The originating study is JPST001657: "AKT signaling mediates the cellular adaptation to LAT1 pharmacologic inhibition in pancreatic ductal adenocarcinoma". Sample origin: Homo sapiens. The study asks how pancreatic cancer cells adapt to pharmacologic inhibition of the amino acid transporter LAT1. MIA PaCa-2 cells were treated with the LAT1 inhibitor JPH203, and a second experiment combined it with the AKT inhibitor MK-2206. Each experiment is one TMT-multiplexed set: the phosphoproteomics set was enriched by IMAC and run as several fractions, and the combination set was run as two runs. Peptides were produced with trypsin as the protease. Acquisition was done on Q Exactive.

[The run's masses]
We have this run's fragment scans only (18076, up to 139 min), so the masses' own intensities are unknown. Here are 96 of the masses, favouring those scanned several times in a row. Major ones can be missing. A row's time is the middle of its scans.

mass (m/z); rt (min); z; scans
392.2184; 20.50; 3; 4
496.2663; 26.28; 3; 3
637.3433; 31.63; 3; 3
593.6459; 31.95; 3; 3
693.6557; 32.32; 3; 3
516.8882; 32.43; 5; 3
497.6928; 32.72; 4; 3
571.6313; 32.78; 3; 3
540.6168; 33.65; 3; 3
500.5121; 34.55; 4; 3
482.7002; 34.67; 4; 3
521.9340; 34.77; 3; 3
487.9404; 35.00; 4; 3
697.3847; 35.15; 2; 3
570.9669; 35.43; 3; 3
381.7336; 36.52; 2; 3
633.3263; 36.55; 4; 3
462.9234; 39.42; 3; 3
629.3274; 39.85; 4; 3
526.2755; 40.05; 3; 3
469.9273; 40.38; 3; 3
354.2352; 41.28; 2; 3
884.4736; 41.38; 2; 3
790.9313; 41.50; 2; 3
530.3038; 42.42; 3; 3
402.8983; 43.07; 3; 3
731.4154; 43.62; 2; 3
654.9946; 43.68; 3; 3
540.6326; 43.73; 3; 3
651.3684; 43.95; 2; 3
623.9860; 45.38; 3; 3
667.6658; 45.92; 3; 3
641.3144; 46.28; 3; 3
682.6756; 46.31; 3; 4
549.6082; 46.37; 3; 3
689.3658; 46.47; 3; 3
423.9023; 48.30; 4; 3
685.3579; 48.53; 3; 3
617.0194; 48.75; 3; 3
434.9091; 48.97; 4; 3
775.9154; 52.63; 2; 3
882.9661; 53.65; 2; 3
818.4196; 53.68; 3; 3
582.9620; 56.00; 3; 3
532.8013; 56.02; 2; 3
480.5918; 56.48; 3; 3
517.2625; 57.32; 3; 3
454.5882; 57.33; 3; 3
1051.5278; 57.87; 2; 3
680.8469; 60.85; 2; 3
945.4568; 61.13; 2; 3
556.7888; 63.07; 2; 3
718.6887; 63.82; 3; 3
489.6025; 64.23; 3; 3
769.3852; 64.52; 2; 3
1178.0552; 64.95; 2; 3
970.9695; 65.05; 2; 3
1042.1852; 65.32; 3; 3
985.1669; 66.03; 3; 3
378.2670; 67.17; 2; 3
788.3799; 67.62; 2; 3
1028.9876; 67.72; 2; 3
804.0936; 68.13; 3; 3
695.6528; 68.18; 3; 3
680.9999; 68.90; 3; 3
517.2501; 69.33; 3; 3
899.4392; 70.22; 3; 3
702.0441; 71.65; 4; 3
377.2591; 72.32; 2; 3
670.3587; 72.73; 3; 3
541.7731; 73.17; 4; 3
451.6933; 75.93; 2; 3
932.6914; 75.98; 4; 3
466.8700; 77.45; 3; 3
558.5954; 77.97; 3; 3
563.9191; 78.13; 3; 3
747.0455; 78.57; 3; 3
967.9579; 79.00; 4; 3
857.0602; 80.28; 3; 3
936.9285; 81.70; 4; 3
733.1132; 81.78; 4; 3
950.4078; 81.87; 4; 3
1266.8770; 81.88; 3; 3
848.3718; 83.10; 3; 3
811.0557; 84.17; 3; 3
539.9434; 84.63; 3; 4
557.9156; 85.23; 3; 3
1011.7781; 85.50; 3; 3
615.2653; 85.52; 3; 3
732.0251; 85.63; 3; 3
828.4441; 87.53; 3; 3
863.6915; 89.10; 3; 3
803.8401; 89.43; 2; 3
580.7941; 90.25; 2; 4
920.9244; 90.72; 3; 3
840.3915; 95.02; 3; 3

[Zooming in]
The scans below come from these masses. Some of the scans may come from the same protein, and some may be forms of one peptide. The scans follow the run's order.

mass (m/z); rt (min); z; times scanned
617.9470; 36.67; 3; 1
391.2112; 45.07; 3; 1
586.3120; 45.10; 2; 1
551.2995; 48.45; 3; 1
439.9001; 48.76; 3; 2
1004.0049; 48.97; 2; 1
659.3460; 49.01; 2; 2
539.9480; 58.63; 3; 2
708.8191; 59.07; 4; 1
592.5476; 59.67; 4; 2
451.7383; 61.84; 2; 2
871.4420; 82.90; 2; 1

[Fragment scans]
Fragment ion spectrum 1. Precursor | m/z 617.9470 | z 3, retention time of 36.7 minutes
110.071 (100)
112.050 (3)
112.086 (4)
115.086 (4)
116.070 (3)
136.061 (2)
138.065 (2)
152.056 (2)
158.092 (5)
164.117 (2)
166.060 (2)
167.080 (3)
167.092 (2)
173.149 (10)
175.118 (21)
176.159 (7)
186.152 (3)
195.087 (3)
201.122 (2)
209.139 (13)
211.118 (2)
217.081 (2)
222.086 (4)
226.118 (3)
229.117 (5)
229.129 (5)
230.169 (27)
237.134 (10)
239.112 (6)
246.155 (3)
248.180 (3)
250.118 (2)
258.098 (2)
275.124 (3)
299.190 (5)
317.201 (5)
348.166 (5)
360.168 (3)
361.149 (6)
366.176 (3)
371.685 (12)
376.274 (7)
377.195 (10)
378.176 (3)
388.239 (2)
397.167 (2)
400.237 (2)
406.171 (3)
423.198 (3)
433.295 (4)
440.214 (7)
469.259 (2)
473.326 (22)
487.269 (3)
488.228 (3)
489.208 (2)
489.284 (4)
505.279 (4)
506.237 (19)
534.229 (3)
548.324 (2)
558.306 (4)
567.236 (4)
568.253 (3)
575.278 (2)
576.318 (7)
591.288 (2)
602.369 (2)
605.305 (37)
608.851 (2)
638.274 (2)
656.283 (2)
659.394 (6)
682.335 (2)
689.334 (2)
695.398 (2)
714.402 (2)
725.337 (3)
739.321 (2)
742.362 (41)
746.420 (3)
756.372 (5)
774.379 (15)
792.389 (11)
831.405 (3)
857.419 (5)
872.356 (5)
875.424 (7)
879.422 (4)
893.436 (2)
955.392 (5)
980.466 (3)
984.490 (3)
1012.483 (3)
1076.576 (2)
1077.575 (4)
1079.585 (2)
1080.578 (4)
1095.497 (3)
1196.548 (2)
First choice: [TMT6plex]-S[Phospho]TSATDTHHVEMAR
Conf.: 0.65
Close rivals: [TMT6plex]-ST[Phospho]SATDTHHVEMAR, 0.30
Too few site-determining ions to place the modification firmly.
From: Branched-chain alpha-ketoacid dehydrogenase kinase (BCKDK, O14874)
Identified fragments under the best match: 175.118 y1, 246.155 y2, 377.195 y3, 506.237 y4, 605.305 y5, 742.362 y6, 371.685 y6^2, 879.422 y7, 440.214 y7^2, 980.466 y8, 1095.497 y9, 1196.548 y10, 423.198 y11^3, 397.167 b1, 656.283 b4, 872.356 b6, 158.092 y1-NH3, 229.129 y2-NH3, 360.168 y3-NH3, 488.228 y4-H2O, 489.208 y4-NH3, 725.337 y6-NH3, 400.237 b2-H3PO4, 487.269 b3-H3PO4, 567.236 b3-H2O, 558.306 b4-H3PO4, 638.274 b4-H2O, 739.321 b5-H2O, 774.379 b6-H3PO4, 875.424 b7-H3PO4, 955.392 b7-H2O, 1012.483 b8-H3PO4, 575.278 b9-H3PO4^2, 689.334 b11-H3PO4^2, 201.122 int(VE-CO), 209.139 int(HV-CO), 211.118 int(TH-CO), 217.081 int(TD), 229.117 int(VE), 237.134 int(HV), 239.112 int(TH), 275.124 int(HH), 348.166 int(HVE-H2O), 366.176 int(HVE), 110.071 immonium H, 112.086 immonium R-NH3, 230.169 whole tag

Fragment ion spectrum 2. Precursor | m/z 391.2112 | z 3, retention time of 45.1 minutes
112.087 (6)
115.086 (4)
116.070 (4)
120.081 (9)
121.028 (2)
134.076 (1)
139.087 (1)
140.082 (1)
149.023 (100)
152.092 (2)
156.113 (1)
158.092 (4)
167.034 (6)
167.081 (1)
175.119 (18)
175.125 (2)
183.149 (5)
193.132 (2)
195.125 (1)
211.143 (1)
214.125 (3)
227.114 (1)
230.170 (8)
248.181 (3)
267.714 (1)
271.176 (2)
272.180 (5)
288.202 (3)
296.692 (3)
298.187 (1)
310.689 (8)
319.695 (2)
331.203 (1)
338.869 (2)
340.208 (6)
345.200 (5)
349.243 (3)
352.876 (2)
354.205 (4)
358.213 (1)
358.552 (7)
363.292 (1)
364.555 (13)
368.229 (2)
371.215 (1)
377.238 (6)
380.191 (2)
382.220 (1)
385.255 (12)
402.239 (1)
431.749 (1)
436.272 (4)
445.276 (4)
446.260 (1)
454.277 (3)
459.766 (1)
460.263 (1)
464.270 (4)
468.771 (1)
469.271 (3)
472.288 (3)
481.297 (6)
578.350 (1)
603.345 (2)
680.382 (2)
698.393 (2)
First choice: [TMT6plex]-FSRS[Phospho]PIR
Conf.: 0.98
From: Protein SON (SON, P18583)
Identified fragments: 175.119 y1, 288.202 y2, 385.255 y3, 193.132 y3^2, 377.238 b1, 464.270 b2, 310.689 b3^2, 158.092 y1-NH3, 271.176 y2-NH3, 368.229 y3-NH3, 454.277 y4-H3PO4, 446.260 b2-H2O, 603.345 b3-NH3, 345.200 b4-H3PO4^2, 349.243 a1, 436.272 a2, 358.552 prec-H3PO4^3, 112.087 immonium R-NH3, 120.081 immonium F, 230.170 whole tag

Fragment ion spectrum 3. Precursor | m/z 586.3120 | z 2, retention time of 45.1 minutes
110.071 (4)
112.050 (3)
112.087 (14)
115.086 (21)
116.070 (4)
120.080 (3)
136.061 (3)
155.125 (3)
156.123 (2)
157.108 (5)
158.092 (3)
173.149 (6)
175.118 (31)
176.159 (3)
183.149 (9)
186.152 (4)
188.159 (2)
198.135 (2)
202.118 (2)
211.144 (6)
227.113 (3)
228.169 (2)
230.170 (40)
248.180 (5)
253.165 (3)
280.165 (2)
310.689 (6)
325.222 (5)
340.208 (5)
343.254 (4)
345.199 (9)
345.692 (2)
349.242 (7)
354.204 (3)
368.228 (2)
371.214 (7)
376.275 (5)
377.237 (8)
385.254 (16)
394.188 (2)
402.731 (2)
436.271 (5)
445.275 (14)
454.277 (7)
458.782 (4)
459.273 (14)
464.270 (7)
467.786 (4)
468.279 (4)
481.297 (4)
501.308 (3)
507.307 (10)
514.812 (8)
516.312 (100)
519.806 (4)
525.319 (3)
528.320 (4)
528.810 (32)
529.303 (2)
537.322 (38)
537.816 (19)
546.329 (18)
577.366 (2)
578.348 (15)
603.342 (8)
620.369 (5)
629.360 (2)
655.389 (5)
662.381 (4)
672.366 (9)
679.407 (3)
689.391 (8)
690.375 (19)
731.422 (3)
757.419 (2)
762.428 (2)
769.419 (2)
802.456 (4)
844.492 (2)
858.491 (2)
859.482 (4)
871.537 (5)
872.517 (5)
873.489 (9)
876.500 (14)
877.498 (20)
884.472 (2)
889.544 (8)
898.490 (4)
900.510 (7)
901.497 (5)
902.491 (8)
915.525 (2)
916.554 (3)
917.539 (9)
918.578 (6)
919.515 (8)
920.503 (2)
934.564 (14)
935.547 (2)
The same neutral mass as scan 2, in a different charge state and at about the same time. Recurring here: scan 2's b1, b2, y1 and y3.
First choice: [TMT6plex]-FSRS[Phospho]PIR
Conf.: 0.95
From: Protein SON (SON, P18583)
Identified fragments: 175.118 y1, 385.254 y3, 377.237 b1, 464.270 b2, 620.369 b3, 394.188 b4^2, 157.108 y1-H2O, 158.092 y1-NH3, 368.228 y3-NH3, 454.277 y4-H3PO4, 603.342 b3-NH3, 689.391 b4-H3PO4, 345.199 b4-H3PO4^2, 349.242 a1, 436.271 a2, 537.322 prec-H3PO4^2, 112.087 immonium R-NH3, 120.080 immonium F, 230.170 whole tag

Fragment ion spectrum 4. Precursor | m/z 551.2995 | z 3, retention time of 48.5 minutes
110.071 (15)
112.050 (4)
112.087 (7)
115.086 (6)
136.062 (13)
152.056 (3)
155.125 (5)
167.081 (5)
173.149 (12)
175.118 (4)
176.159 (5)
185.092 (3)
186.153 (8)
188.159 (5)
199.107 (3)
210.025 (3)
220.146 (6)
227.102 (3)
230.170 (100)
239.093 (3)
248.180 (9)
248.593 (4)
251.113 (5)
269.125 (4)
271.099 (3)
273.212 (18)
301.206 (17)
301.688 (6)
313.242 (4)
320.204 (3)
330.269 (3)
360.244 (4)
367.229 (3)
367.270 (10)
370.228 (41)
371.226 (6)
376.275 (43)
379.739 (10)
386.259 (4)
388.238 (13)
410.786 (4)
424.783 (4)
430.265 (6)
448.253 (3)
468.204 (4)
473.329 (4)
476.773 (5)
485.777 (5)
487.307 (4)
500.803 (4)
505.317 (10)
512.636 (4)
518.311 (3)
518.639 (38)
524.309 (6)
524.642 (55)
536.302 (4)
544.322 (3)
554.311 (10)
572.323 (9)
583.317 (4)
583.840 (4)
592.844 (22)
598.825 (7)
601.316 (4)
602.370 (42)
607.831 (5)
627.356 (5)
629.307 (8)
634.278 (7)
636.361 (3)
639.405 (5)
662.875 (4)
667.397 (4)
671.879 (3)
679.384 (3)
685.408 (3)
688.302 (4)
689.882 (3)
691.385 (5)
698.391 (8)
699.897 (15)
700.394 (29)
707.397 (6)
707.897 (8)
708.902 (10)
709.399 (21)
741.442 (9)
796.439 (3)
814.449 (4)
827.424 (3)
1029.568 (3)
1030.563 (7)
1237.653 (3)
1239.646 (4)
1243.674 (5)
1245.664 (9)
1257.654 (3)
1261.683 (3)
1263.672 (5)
First choice: [TMT6plex]-AS[Phospho]PSLERPEK[TMT6plex]
Conf.: 0.98
From: KRR1 small subunit processome component homolog (KRR1, Q13601)
Identified fragments: 376.275 y1, 505.317 y2, 602.370 y3, 301.688 y3^2, 379.739 y4^2, 500.803 y6^2, 544.322 y7^2, 592.844 y8^2, 301.206 b1, 468.204 b2, 487.307 y2-H2O, 741.442 y4-NH3, 371.226 y4-NH3^2, 583.840 y8-H2O^2, 627.356 y9-H3PO4^2, 370.228 b2-H3PO4, 554.311 b4-H3PO4, 634.278 b4-H2O, 667.397 b5-H3PO4, 796.439 b6-H3PO4, 476.773 b7-H3PO4^2, 273.212 a1, 518.639 prec-H3PO4^3, 583.317 int(PSLER), 112.087 immonium R-NH3, 230.170 whole tag

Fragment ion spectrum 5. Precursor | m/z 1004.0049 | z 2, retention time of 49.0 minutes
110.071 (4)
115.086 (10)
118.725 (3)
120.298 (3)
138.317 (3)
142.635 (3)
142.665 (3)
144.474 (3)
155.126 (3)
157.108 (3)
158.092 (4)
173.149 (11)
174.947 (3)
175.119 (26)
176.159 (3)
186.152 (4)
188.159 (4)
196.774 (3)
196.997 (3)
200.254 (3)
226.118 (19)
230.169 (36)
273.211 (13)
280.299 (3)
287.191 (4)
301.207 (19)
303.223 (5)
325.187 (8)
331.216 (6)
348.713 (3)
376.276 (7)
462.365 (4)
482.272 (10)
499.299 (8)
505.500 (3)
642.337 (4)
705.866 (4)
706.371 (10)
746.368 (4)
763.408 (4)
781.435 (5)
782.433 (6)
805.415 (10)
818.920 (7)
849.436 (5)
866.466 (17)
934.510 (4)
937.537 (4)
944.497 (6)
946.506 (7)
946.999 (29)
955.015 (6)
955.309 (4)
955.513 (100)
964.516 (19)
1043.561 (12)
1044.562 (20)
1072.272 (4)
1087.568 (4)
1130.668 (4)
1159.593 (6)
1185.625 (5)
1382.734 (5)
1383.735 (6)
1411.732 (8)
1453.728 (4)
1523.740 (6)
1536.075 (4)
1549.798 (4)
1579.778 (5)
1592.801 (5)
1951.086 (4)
First choice: [TMT6plex]-APS[Phospho]RQDVYGPQPQVR
Conf.: 0.99
From: Catenin delta-1 (CTNND1, O60716)
Identified fragments: 175.119 y1, 499.299 y4, 781.435 y7, 944.497 y8, 1043.561 y9, 301.207 b1, 157.108 y1-H2O, 158.092 y1-NH3, 482.272 y4-NH3, 866.466 b6-H3PO4, 1185.625 b9-H3PO4, 705.866 b11-H3PO4^2, 273.211 a1, 955.015 prec-H3PO4^2, 325.187 int(PQV), 230.169 whole tag

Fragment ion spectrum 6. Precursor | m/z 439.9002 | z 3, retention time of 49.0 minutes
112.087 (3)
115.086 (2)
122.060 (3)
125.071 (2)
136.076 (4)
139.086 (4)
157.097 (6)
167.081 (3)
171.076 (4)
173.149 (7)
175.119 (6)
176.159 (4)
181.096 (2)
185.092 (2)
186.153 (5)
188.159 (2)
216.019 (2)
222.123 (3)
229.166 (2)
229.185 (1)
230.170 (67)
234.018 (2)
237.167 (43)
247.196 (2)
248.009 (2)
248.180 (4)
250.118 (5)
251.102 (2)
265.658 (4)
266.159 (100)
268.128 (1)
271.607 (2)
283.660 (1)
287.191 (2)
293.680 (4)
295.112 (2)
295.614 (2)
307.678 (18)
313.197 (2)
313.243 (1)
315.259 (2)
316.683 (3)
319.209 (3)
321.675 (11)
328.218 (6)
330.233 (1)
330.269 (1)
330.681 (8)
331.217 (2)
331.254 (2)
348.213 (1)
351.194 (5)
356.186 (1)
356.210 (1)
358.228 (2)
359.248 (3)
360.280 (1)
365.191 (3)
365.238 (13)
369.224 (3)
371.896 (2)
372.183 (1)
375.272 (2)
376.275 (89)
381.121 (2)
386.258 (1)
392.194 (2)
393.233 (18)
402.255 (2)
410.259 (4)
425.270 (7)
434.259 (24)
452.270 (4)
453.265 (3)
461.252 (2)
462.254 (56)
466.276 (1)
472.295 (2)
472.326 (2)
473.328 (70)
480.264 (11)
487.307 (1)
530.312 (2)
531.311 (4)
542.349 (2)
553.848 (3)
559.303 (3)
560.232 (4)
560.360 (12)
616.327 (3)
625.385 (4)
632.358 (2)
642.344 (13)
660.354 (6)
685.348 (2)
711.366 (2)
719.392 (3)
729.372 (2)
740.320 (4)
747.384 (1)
First choice: [TMT6plex]-YS[Phospho]PTSPK[TMT6plex]
Conf.: 0.95
From: DNA-directed RNA polymerase II subunit RPB1 (POLR2A, P24928)
Identified fragments: 376.275 y1, 473.328 y2, 237.167 y2^2, 560.360 y3, 393.233 b1, 560.232 b2, 359.248 y1-NH3, 542.349 y3-H2O, 462.254 b2-H3PO4, 559.303 b3-H3PO4, 660.354 b4-H3PO4, 740.320 b4-H2O, 747.384 b5-H3PO4, 365.238 a1, 157.097 int(SP-CO), 167.081 int(SP-H2O), 185.092 int(SP), 136.076 immonium Y, 230.170 whole tag

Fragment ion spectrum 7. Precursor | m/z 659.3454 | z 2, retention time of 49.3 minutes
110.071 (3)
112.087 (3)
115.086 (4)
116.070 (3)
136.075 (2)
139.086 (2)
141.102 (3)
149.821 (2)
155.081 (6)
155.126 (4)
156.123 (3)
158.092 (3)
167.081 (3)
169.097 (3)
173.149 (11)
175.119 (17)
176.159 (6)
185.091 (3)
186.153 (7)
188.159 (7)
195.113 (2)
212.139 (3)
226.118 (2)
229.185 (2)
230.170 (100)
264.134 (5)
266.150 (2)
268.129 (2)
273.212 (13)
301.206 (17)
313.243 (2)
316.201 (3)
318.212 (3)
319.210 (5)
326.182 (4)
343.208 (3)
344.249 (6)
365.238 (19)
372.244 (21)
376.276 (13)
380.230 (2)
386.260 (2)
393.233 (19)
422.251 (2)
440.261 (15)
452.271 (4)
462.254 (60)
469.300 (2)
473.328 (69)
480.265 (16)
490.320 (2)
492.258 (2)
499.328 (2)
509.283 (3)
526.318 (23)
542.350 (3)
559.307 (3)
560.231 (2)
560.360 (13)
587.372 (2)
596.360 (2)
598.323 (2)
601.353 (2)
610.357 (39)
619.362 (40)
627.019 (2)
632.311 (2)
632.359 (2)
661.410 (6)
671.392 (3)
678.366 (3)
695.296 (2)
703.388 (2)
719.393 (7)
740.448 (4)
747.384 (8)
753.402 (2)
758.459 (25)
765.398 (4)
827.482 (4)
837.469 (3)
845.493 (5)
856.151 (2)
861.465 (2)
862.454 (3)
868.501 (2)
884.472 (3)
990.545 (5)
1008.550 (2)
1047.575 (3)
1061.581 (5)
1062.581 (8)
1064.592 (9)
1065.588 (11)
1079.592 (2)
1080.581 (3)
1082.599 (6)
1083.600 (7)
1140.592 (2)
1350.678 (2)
Same neutral mass as scan 6, in a different charge state and at about the same time. Shared peaks include scan 6's b1, b2, y1, y2 and y3.
First choice: [TMT6plex]-YS[Phospho]PTSPK[TMT6plex]
Conf.: 0.99
From: DNA-directed RNA polymerase II subunit RPB1 (POLR2A, P24928)
Identified fragments: 376.276 y1, 473.328 y2, 560.360 y3, 661.410 y4, 758.459 y5, 393.233 b1, 560.231 b2, 542.350 y3-H2O, 740.448 y5-H2O, 827.482 y6-H3PO4, 462.254 b2-H3PO4, 559.307 b3-H3PO4, 747.384 b5-H3PO4, 365.238 a1, 610.357 prec-H3PO4^2, 136.075 immonium Y, 230.170 whole tag

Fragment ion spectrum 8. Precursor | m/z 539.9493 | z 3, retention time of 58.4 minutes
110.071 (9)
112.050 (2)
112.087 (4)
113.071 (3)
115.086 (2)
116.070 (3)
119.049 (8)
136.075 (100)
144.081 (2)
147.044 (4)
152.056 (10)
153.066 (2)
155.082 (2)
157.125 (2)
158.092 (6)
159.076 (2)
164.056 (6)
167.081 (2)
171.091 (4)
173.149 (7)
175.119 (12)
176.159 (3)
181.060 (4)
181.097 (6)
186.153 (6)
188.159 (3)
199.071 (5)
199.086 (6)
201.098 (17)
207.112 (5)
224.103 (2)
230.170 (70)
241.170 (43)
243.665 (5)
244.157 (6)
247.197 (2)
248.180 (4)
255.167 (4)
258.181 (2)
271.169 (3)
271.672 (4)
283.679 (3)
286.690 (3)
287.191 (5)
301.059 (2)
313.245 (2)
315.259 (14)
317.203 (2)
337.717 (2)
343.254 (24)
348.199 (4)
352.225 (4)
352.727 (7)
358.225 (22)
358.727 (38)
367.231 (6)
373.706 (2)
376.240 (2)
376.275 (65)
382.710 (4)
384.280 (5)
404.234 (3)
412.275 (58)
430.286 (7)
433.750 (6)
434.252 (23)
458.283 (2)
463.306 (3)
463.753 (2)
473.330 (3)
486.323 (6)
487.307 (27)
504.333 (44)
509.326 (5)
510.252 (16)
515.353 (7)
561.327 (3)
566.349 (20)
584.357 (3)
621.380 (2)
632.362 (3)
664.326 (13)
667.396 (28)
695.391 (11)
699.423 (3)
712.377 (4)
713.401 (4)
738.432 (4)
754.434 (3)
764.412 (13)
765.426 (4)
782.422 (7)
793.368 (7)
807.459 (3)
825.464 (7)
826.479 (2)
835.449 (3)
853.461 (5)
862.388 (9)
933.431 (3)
First choice: [TMT6plex]-LS[Phospho]PGESAYQK[TMT6plex]
Conf.: 0.99
From: Phostensin (PPP1R18, Q6NYC8)
Identified fragments: 376.275 y1, 504.333 y2, 667.396 y3, 738.432 y4, 825.464 y5, 343.254 b1, 510.252 b2, 664.326 b4, 793.368 b5, 486.323 y2-H2O, 487.307 y2-NH3, 244.157 y2-NH3^2, 807.459 y5-H2O, 404.234 y5-H2O^2, 412.275 b2-H3PO4, 509.326 b3-H3PO4, 566.349 b4-H3PO4, 695.391 b5-H3PO4, 782.422 b6-H3PO4, 862.388 b6-H2O, 853.461 b7-H3PO4, 933.431 b7-H2O, 315.259 a1, 155.082 int(PG), 159.076 int(SA), 136.075 immonium Y, 230.170 whole tag

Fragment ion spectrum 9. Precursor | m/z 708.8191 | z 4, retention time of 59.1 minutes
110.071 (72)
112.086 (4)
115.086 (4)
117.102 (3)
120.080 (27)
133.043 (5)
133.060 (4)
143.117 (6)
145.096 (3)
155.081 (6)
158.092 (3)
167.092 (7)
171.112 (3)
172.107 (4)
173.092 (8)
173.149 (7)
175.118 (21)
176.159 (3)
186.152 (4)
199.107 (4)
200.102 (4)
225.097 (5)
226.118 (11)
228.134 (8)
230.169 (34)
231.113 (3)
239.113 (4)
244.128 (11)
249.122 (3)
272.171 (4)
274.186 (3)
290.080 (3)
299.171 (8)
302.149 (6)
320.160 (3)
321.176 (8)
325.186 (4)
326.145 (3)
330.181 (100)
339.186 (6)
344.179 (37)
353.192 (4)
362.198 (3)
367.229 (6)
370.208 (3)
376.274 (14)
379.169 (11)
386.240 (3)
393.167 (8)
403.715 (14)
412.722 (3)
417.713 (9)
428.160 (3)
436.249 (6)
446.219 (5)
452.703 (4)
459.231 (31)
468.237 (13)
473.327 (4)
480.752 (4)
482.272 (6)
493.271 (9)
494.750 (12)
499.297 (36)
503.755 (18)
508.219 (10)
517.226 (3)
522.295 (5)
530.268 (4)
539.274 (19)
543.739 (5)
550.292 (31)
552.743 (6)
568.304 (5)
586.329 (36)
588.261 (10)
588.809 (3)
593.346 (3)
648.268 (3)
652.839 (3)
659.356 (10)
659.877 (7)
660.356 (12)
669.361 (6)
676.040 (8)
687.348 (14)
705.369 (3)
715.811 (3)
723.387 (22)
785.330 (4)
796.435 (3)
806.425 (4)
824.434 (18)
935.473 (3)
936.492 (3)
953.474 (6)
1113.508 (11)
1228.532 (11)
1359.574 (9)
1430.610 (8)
First choice: [TMT6plex]-HS[Phospho]GGHFTAAVQAMDC[Carbamidomethyl]ETHSPQVR
Conf.: 0.99
From: Dual specificity tyrosine-phosphorylation-regulated kinase 1A (DYRK1A, Q13627)
Identified fragments: 175.118 y1, 274.186 y2, 499.297 y4, 586.329 y5, 723.387 y6, 362.198 y6^2, 824.434 y7, 412.722 y7^2, 953.474 y8, 1113.508 y9, 1228.532 y10, 1359.574 y11, 1430.610 y12, 715.811 y12^2, 367.229 b1, 648.268 b4, 785.330 b5, 393.167 b5^2, 517.226 b7^2, 552.743 b8^2, 588.261 b9^2, 158.092 y1-NH3, 482.272 y4-NH3, 353.192 y6-H2O^2, 806.425 y7-H2O, 403.715 y7-H2O^2, 436.249 b2-H3PO4, 493.271 b3-H3PO4, 550.292 b4-H3PO4, 687.348 b5-H3PO4, 344.179 b5-H3PO4^2, 417.713 b6-H3PO4^2, 935.473 b7-H3PO4, 468.237 b7-H3PO4^2, 508.219 b7-H2O^2, 503.755 b8-H3PO4^2, 543.739 b8-H2O^2, 539.274 b9-H3PO4^2, 588.809 b10-H3PO4^2, 652.839 b11-H3PO4^2, 143.117 int(AV-CO), 145.096 int(TA-CO), 155.081 int(TA-H2O), 171.112 int(AV), 172.107 int(QA-CO), 173.092 int(TA), 200.102 int(QA), 225.097 int(HS), 226.118 int(PQ), 228.134 int(VQ), 231.113 int(FT-H2O), 239.113 int(TH), 244.128 int(TAA), 249.122 int(FT), 290.080 int(C[Carbamidomethyl]E), 299.171 int(AVQ), 302.149 int(FTA-H2O), 320.160 int(FTA), 325.186 int(PQV), 326.145 int(THS), 370.208 int(AAVQ), 110.071 immonium H, 112.086 immonium R-NH3, 120.080 immonium F, 133.043 immonium C(cam), 230.169 whole tag

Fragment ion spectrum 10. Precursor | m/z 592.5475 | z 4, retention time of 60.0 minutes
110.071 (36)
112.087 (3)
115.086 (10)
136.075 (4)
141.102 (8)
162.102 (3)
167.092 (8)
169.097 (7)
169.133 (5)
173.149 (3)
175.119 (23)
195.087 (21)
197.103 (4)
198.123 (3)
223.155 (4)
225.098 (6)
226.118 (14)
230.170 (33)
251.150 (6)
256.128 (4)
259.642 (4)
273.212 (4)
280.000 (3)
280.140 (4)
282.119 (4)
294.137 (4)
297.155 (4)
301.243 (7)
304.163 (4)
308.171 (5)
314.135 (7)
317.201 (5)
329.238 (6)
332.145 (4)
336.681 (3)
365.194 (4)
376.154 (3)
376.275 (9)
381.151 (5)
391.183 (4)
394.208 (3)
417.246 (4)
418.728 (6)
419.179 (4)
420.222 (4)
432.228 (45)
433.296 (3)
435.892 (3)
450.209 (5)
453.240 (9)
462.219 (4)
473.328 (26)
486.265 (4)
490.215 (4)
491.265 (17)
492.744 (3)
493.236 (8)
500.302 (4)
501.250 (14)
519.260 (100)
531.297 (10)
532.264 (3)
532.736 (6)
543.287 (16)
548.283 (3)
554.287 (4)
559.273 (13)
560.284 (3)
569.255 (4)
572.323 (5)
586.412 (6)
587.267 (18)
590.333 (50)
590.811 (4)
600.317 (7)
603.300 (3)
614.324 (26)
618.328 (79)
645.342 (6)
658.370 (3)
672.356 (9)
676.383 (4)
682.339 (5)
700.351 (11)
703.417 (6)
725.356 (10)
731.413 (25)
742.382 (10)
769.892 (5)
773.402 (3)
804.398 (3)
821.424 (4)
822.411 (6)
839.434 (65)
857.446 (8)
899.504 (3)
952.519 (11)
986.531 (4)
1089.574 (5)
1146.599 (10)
First choice: [TMT6plex]-SDSVLPASHGHLPQAGS[Phospho]LER
Conf.: 0.99
From: Misshapen-like kinase 1 (MINK1, Q8N4C8)
Identified fragments: 175.119 y1, 304.163 y2, 417.246 y3, 317.201 b1, 432.228 b2, 519.260 b3, 618.328 b4, 731.413 b5, 899.504 b7, 986.531 b8, 590.811 b10^2, 486.265 y4-H3PO4, 543.287 y5-H3PO4, 614.324 y6-H3PO4, 742.382 y7-H3PO4, 839.434 y8-H3PO4, 420.222 y8-H3PO4^2, 952.519 y9-H3PO4, 1089.574 y10-H3PO4, 1146.599 y11-H3PO4, 769.892 y15-H3PO4^2, 501.250 b3-H2O, 600.317 b4-H2O, 491.265 a3, 590.333 a4, 703.417 a5, 141.102 int(PA-CO), 167.092 int(HG-CO), 169.097 int(PA), 195.087 int(HG), 197.103 int(SH-CO), 198.123 int(PQ-CO), 223.155 int(HL-CO), 225.098 int(SH), 226.118 int(PQ), 251.150 int(HL), 256.128 int(PAS), 282.119 int(SHG), 297.155 int(PQA), 308.171 int(GHL), 332.145 int(HGH), 419.179 int(SHGH), 450.209 int(PASHG), 587.267 int(PASHGH), 110.071 immonium H, 112.087 immonium R-NH3, 230.170 whole tag

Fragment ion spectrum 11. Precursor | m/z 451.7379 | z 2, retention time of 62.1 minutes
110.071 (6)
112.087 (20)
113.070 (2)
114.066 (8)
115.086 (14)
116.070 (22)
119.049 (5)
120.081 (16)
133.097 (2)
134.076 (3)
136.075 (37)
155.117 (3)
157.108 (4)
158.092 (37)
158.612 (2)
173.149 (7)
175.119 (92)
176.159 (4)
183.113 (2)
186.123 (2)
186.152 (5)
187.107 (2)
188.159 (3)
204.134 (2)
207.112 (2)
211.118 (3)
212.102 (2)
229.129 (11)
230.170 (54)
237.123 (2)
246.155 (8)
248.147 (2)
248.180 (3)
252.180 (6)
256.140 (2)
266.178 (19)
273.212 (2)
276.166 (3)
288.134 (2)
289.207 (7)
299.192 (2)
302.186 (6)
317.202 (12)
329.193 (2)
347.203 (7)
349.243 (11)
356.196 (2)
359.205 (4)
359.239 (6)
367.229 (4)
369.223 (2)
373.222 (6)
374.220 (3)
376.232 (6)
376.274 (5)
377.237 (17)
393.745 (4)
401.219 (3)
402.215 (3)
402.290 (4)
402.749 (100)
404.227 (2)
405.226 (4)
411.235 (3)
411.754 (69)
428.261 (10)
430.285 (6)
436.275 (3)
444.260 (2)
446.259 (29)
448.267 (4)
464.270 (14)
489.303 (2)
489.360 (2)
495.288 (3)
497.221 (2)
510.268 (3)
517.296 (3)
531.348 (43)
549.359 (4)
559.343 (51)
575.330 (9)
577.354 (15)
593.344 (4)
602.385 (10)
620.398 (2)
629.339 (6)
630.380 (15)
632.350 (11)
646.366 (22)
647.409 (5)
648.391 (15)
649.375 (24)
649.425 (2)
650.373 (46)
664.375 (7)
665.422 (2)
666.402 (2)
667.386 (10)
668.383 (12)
First choice: [Acetyl]-GAAGSSALAR
Conf.: 0.45
From: Mitochondrial amidoxime-reducing component 1 (MTARC1, Q5VT66), if the peptide is right
Identified fragments: 175.119 y1, 246.155 y2, 359.239 y3, 157.108 y1-H2O, 158.092 y1-NH3, 229.129 y2-NH3, 112.087 immonium R-NH3

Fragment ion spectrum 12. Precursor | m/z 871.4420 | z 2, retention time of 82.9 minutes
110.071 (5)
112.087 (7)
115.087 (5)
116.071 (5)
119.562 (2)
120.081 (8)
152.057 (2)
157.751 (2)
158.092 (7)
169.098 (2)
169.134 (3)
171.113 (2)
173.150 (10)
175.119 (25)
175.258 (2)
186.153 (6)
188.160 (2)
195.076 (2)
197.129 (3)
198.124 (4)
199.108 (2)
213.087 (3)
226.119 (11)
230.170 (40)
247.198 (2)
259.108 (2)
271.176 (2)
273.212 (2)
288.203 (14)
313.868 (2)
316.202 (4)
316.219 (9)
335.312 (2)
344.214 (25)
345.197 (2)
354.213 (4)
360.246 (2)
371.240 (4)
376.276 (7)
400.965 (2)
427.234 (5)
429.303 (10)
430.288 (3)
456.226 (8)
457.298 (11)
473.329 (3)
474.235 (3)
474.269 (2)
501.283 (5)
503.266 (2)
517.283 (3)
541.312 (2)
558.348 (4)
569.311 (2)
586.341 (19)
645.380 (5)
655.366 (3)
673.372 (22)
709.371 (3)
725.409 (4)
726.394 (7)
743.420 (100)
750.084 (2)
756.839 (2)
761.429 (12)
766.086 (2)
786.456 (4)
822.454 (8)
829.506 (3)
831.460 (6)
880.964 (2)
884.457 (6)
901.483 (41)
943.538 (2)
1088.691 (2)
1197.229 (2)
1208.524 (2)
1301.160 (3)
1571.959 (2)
First choice: [TMT6plex]-NLESIDPQFT[Phospho]IR
Conf.: 0.99
From: Leucine-rich repeat and calponin homology domain-containing protein 1 (LRCH1, Q9Y2L9)
Identified fragments: 175.119 y1, 288.203 y2, 344.214 b1, 457.298 b2, 586.341 b3, 673.372 b4, 786.456 b5, 901.483 b6, 158.092 y1-NH3, 271.176 y2-NH3, 371.240 y3-H3PO4, 743.420 y6-H3PO4, 569.311 b3-NH3, 655.366 b4-H2O, 884.457 b6-NH3, 316.219 a1, 429.303 a2, 558.348 a3, 645.380 a4, 822.454 prec-H3PO4^2, 198.124 int(PQ-CO), 213.087 int(DP), 226.119 int(PQ), 112.087 immonium R-NH3, 120.081 immonium F, 230.170 whole tag

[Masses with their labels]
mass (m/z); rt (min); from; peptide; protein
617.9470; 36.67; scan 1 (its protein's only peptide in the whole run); [TMT6plex]-S[Phospho]TSATDTHHVEMAR (site uncertain); BCKDK (rests on one peptide)
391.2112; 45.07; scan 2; [TMT6plex]-FSRS[Phospho]PIR; SON
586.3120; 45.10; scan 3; [TMT6plex]-FSRS[Phospho]PIR; SON
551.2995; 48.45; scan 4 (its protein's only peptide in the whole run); [TMT6plex]-AS[Phospho]PSLERPEK[TMT6plex]; KRR1 (rests on one peptide)
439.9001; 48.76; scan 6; [TMT6plex]-YS[Phospho]PTSPK[TMT6plex]; POLR2A
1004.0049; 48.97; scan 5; [TMT6plex]-APS[Phospho]RQDVYGPQPQVR; CTNND1
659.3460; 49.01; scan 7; [TMT6plex]-YS[Phospho]PTSPK[TMT6plex]; POLR2A
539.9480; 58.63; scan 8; [TMT6plex]-LS[Phospho]PGESAYQK[TMT6plex]; PPP1R18
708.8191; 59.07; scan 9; [TMT6plex]-HS[Phospho]GGHFTAAVQAMDC[Carbamidomethyl]ETHSPQVR; DYRK1A
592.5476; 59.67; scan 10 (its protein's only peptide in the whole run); [TMT6plex]-SDSVLPASHGHLPQAGS[Phospho]LER; MINK1 (rests on one peptide)
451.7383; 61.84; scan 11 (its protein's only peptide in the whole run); [Acetyl]-GAAGSSALAR (only a guess); MTARC1, if the peptide is right (rests on one peptide)
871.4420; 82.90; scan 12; [TMT6plex]-NLESIDPQFT[Phospho]IR; LRCH1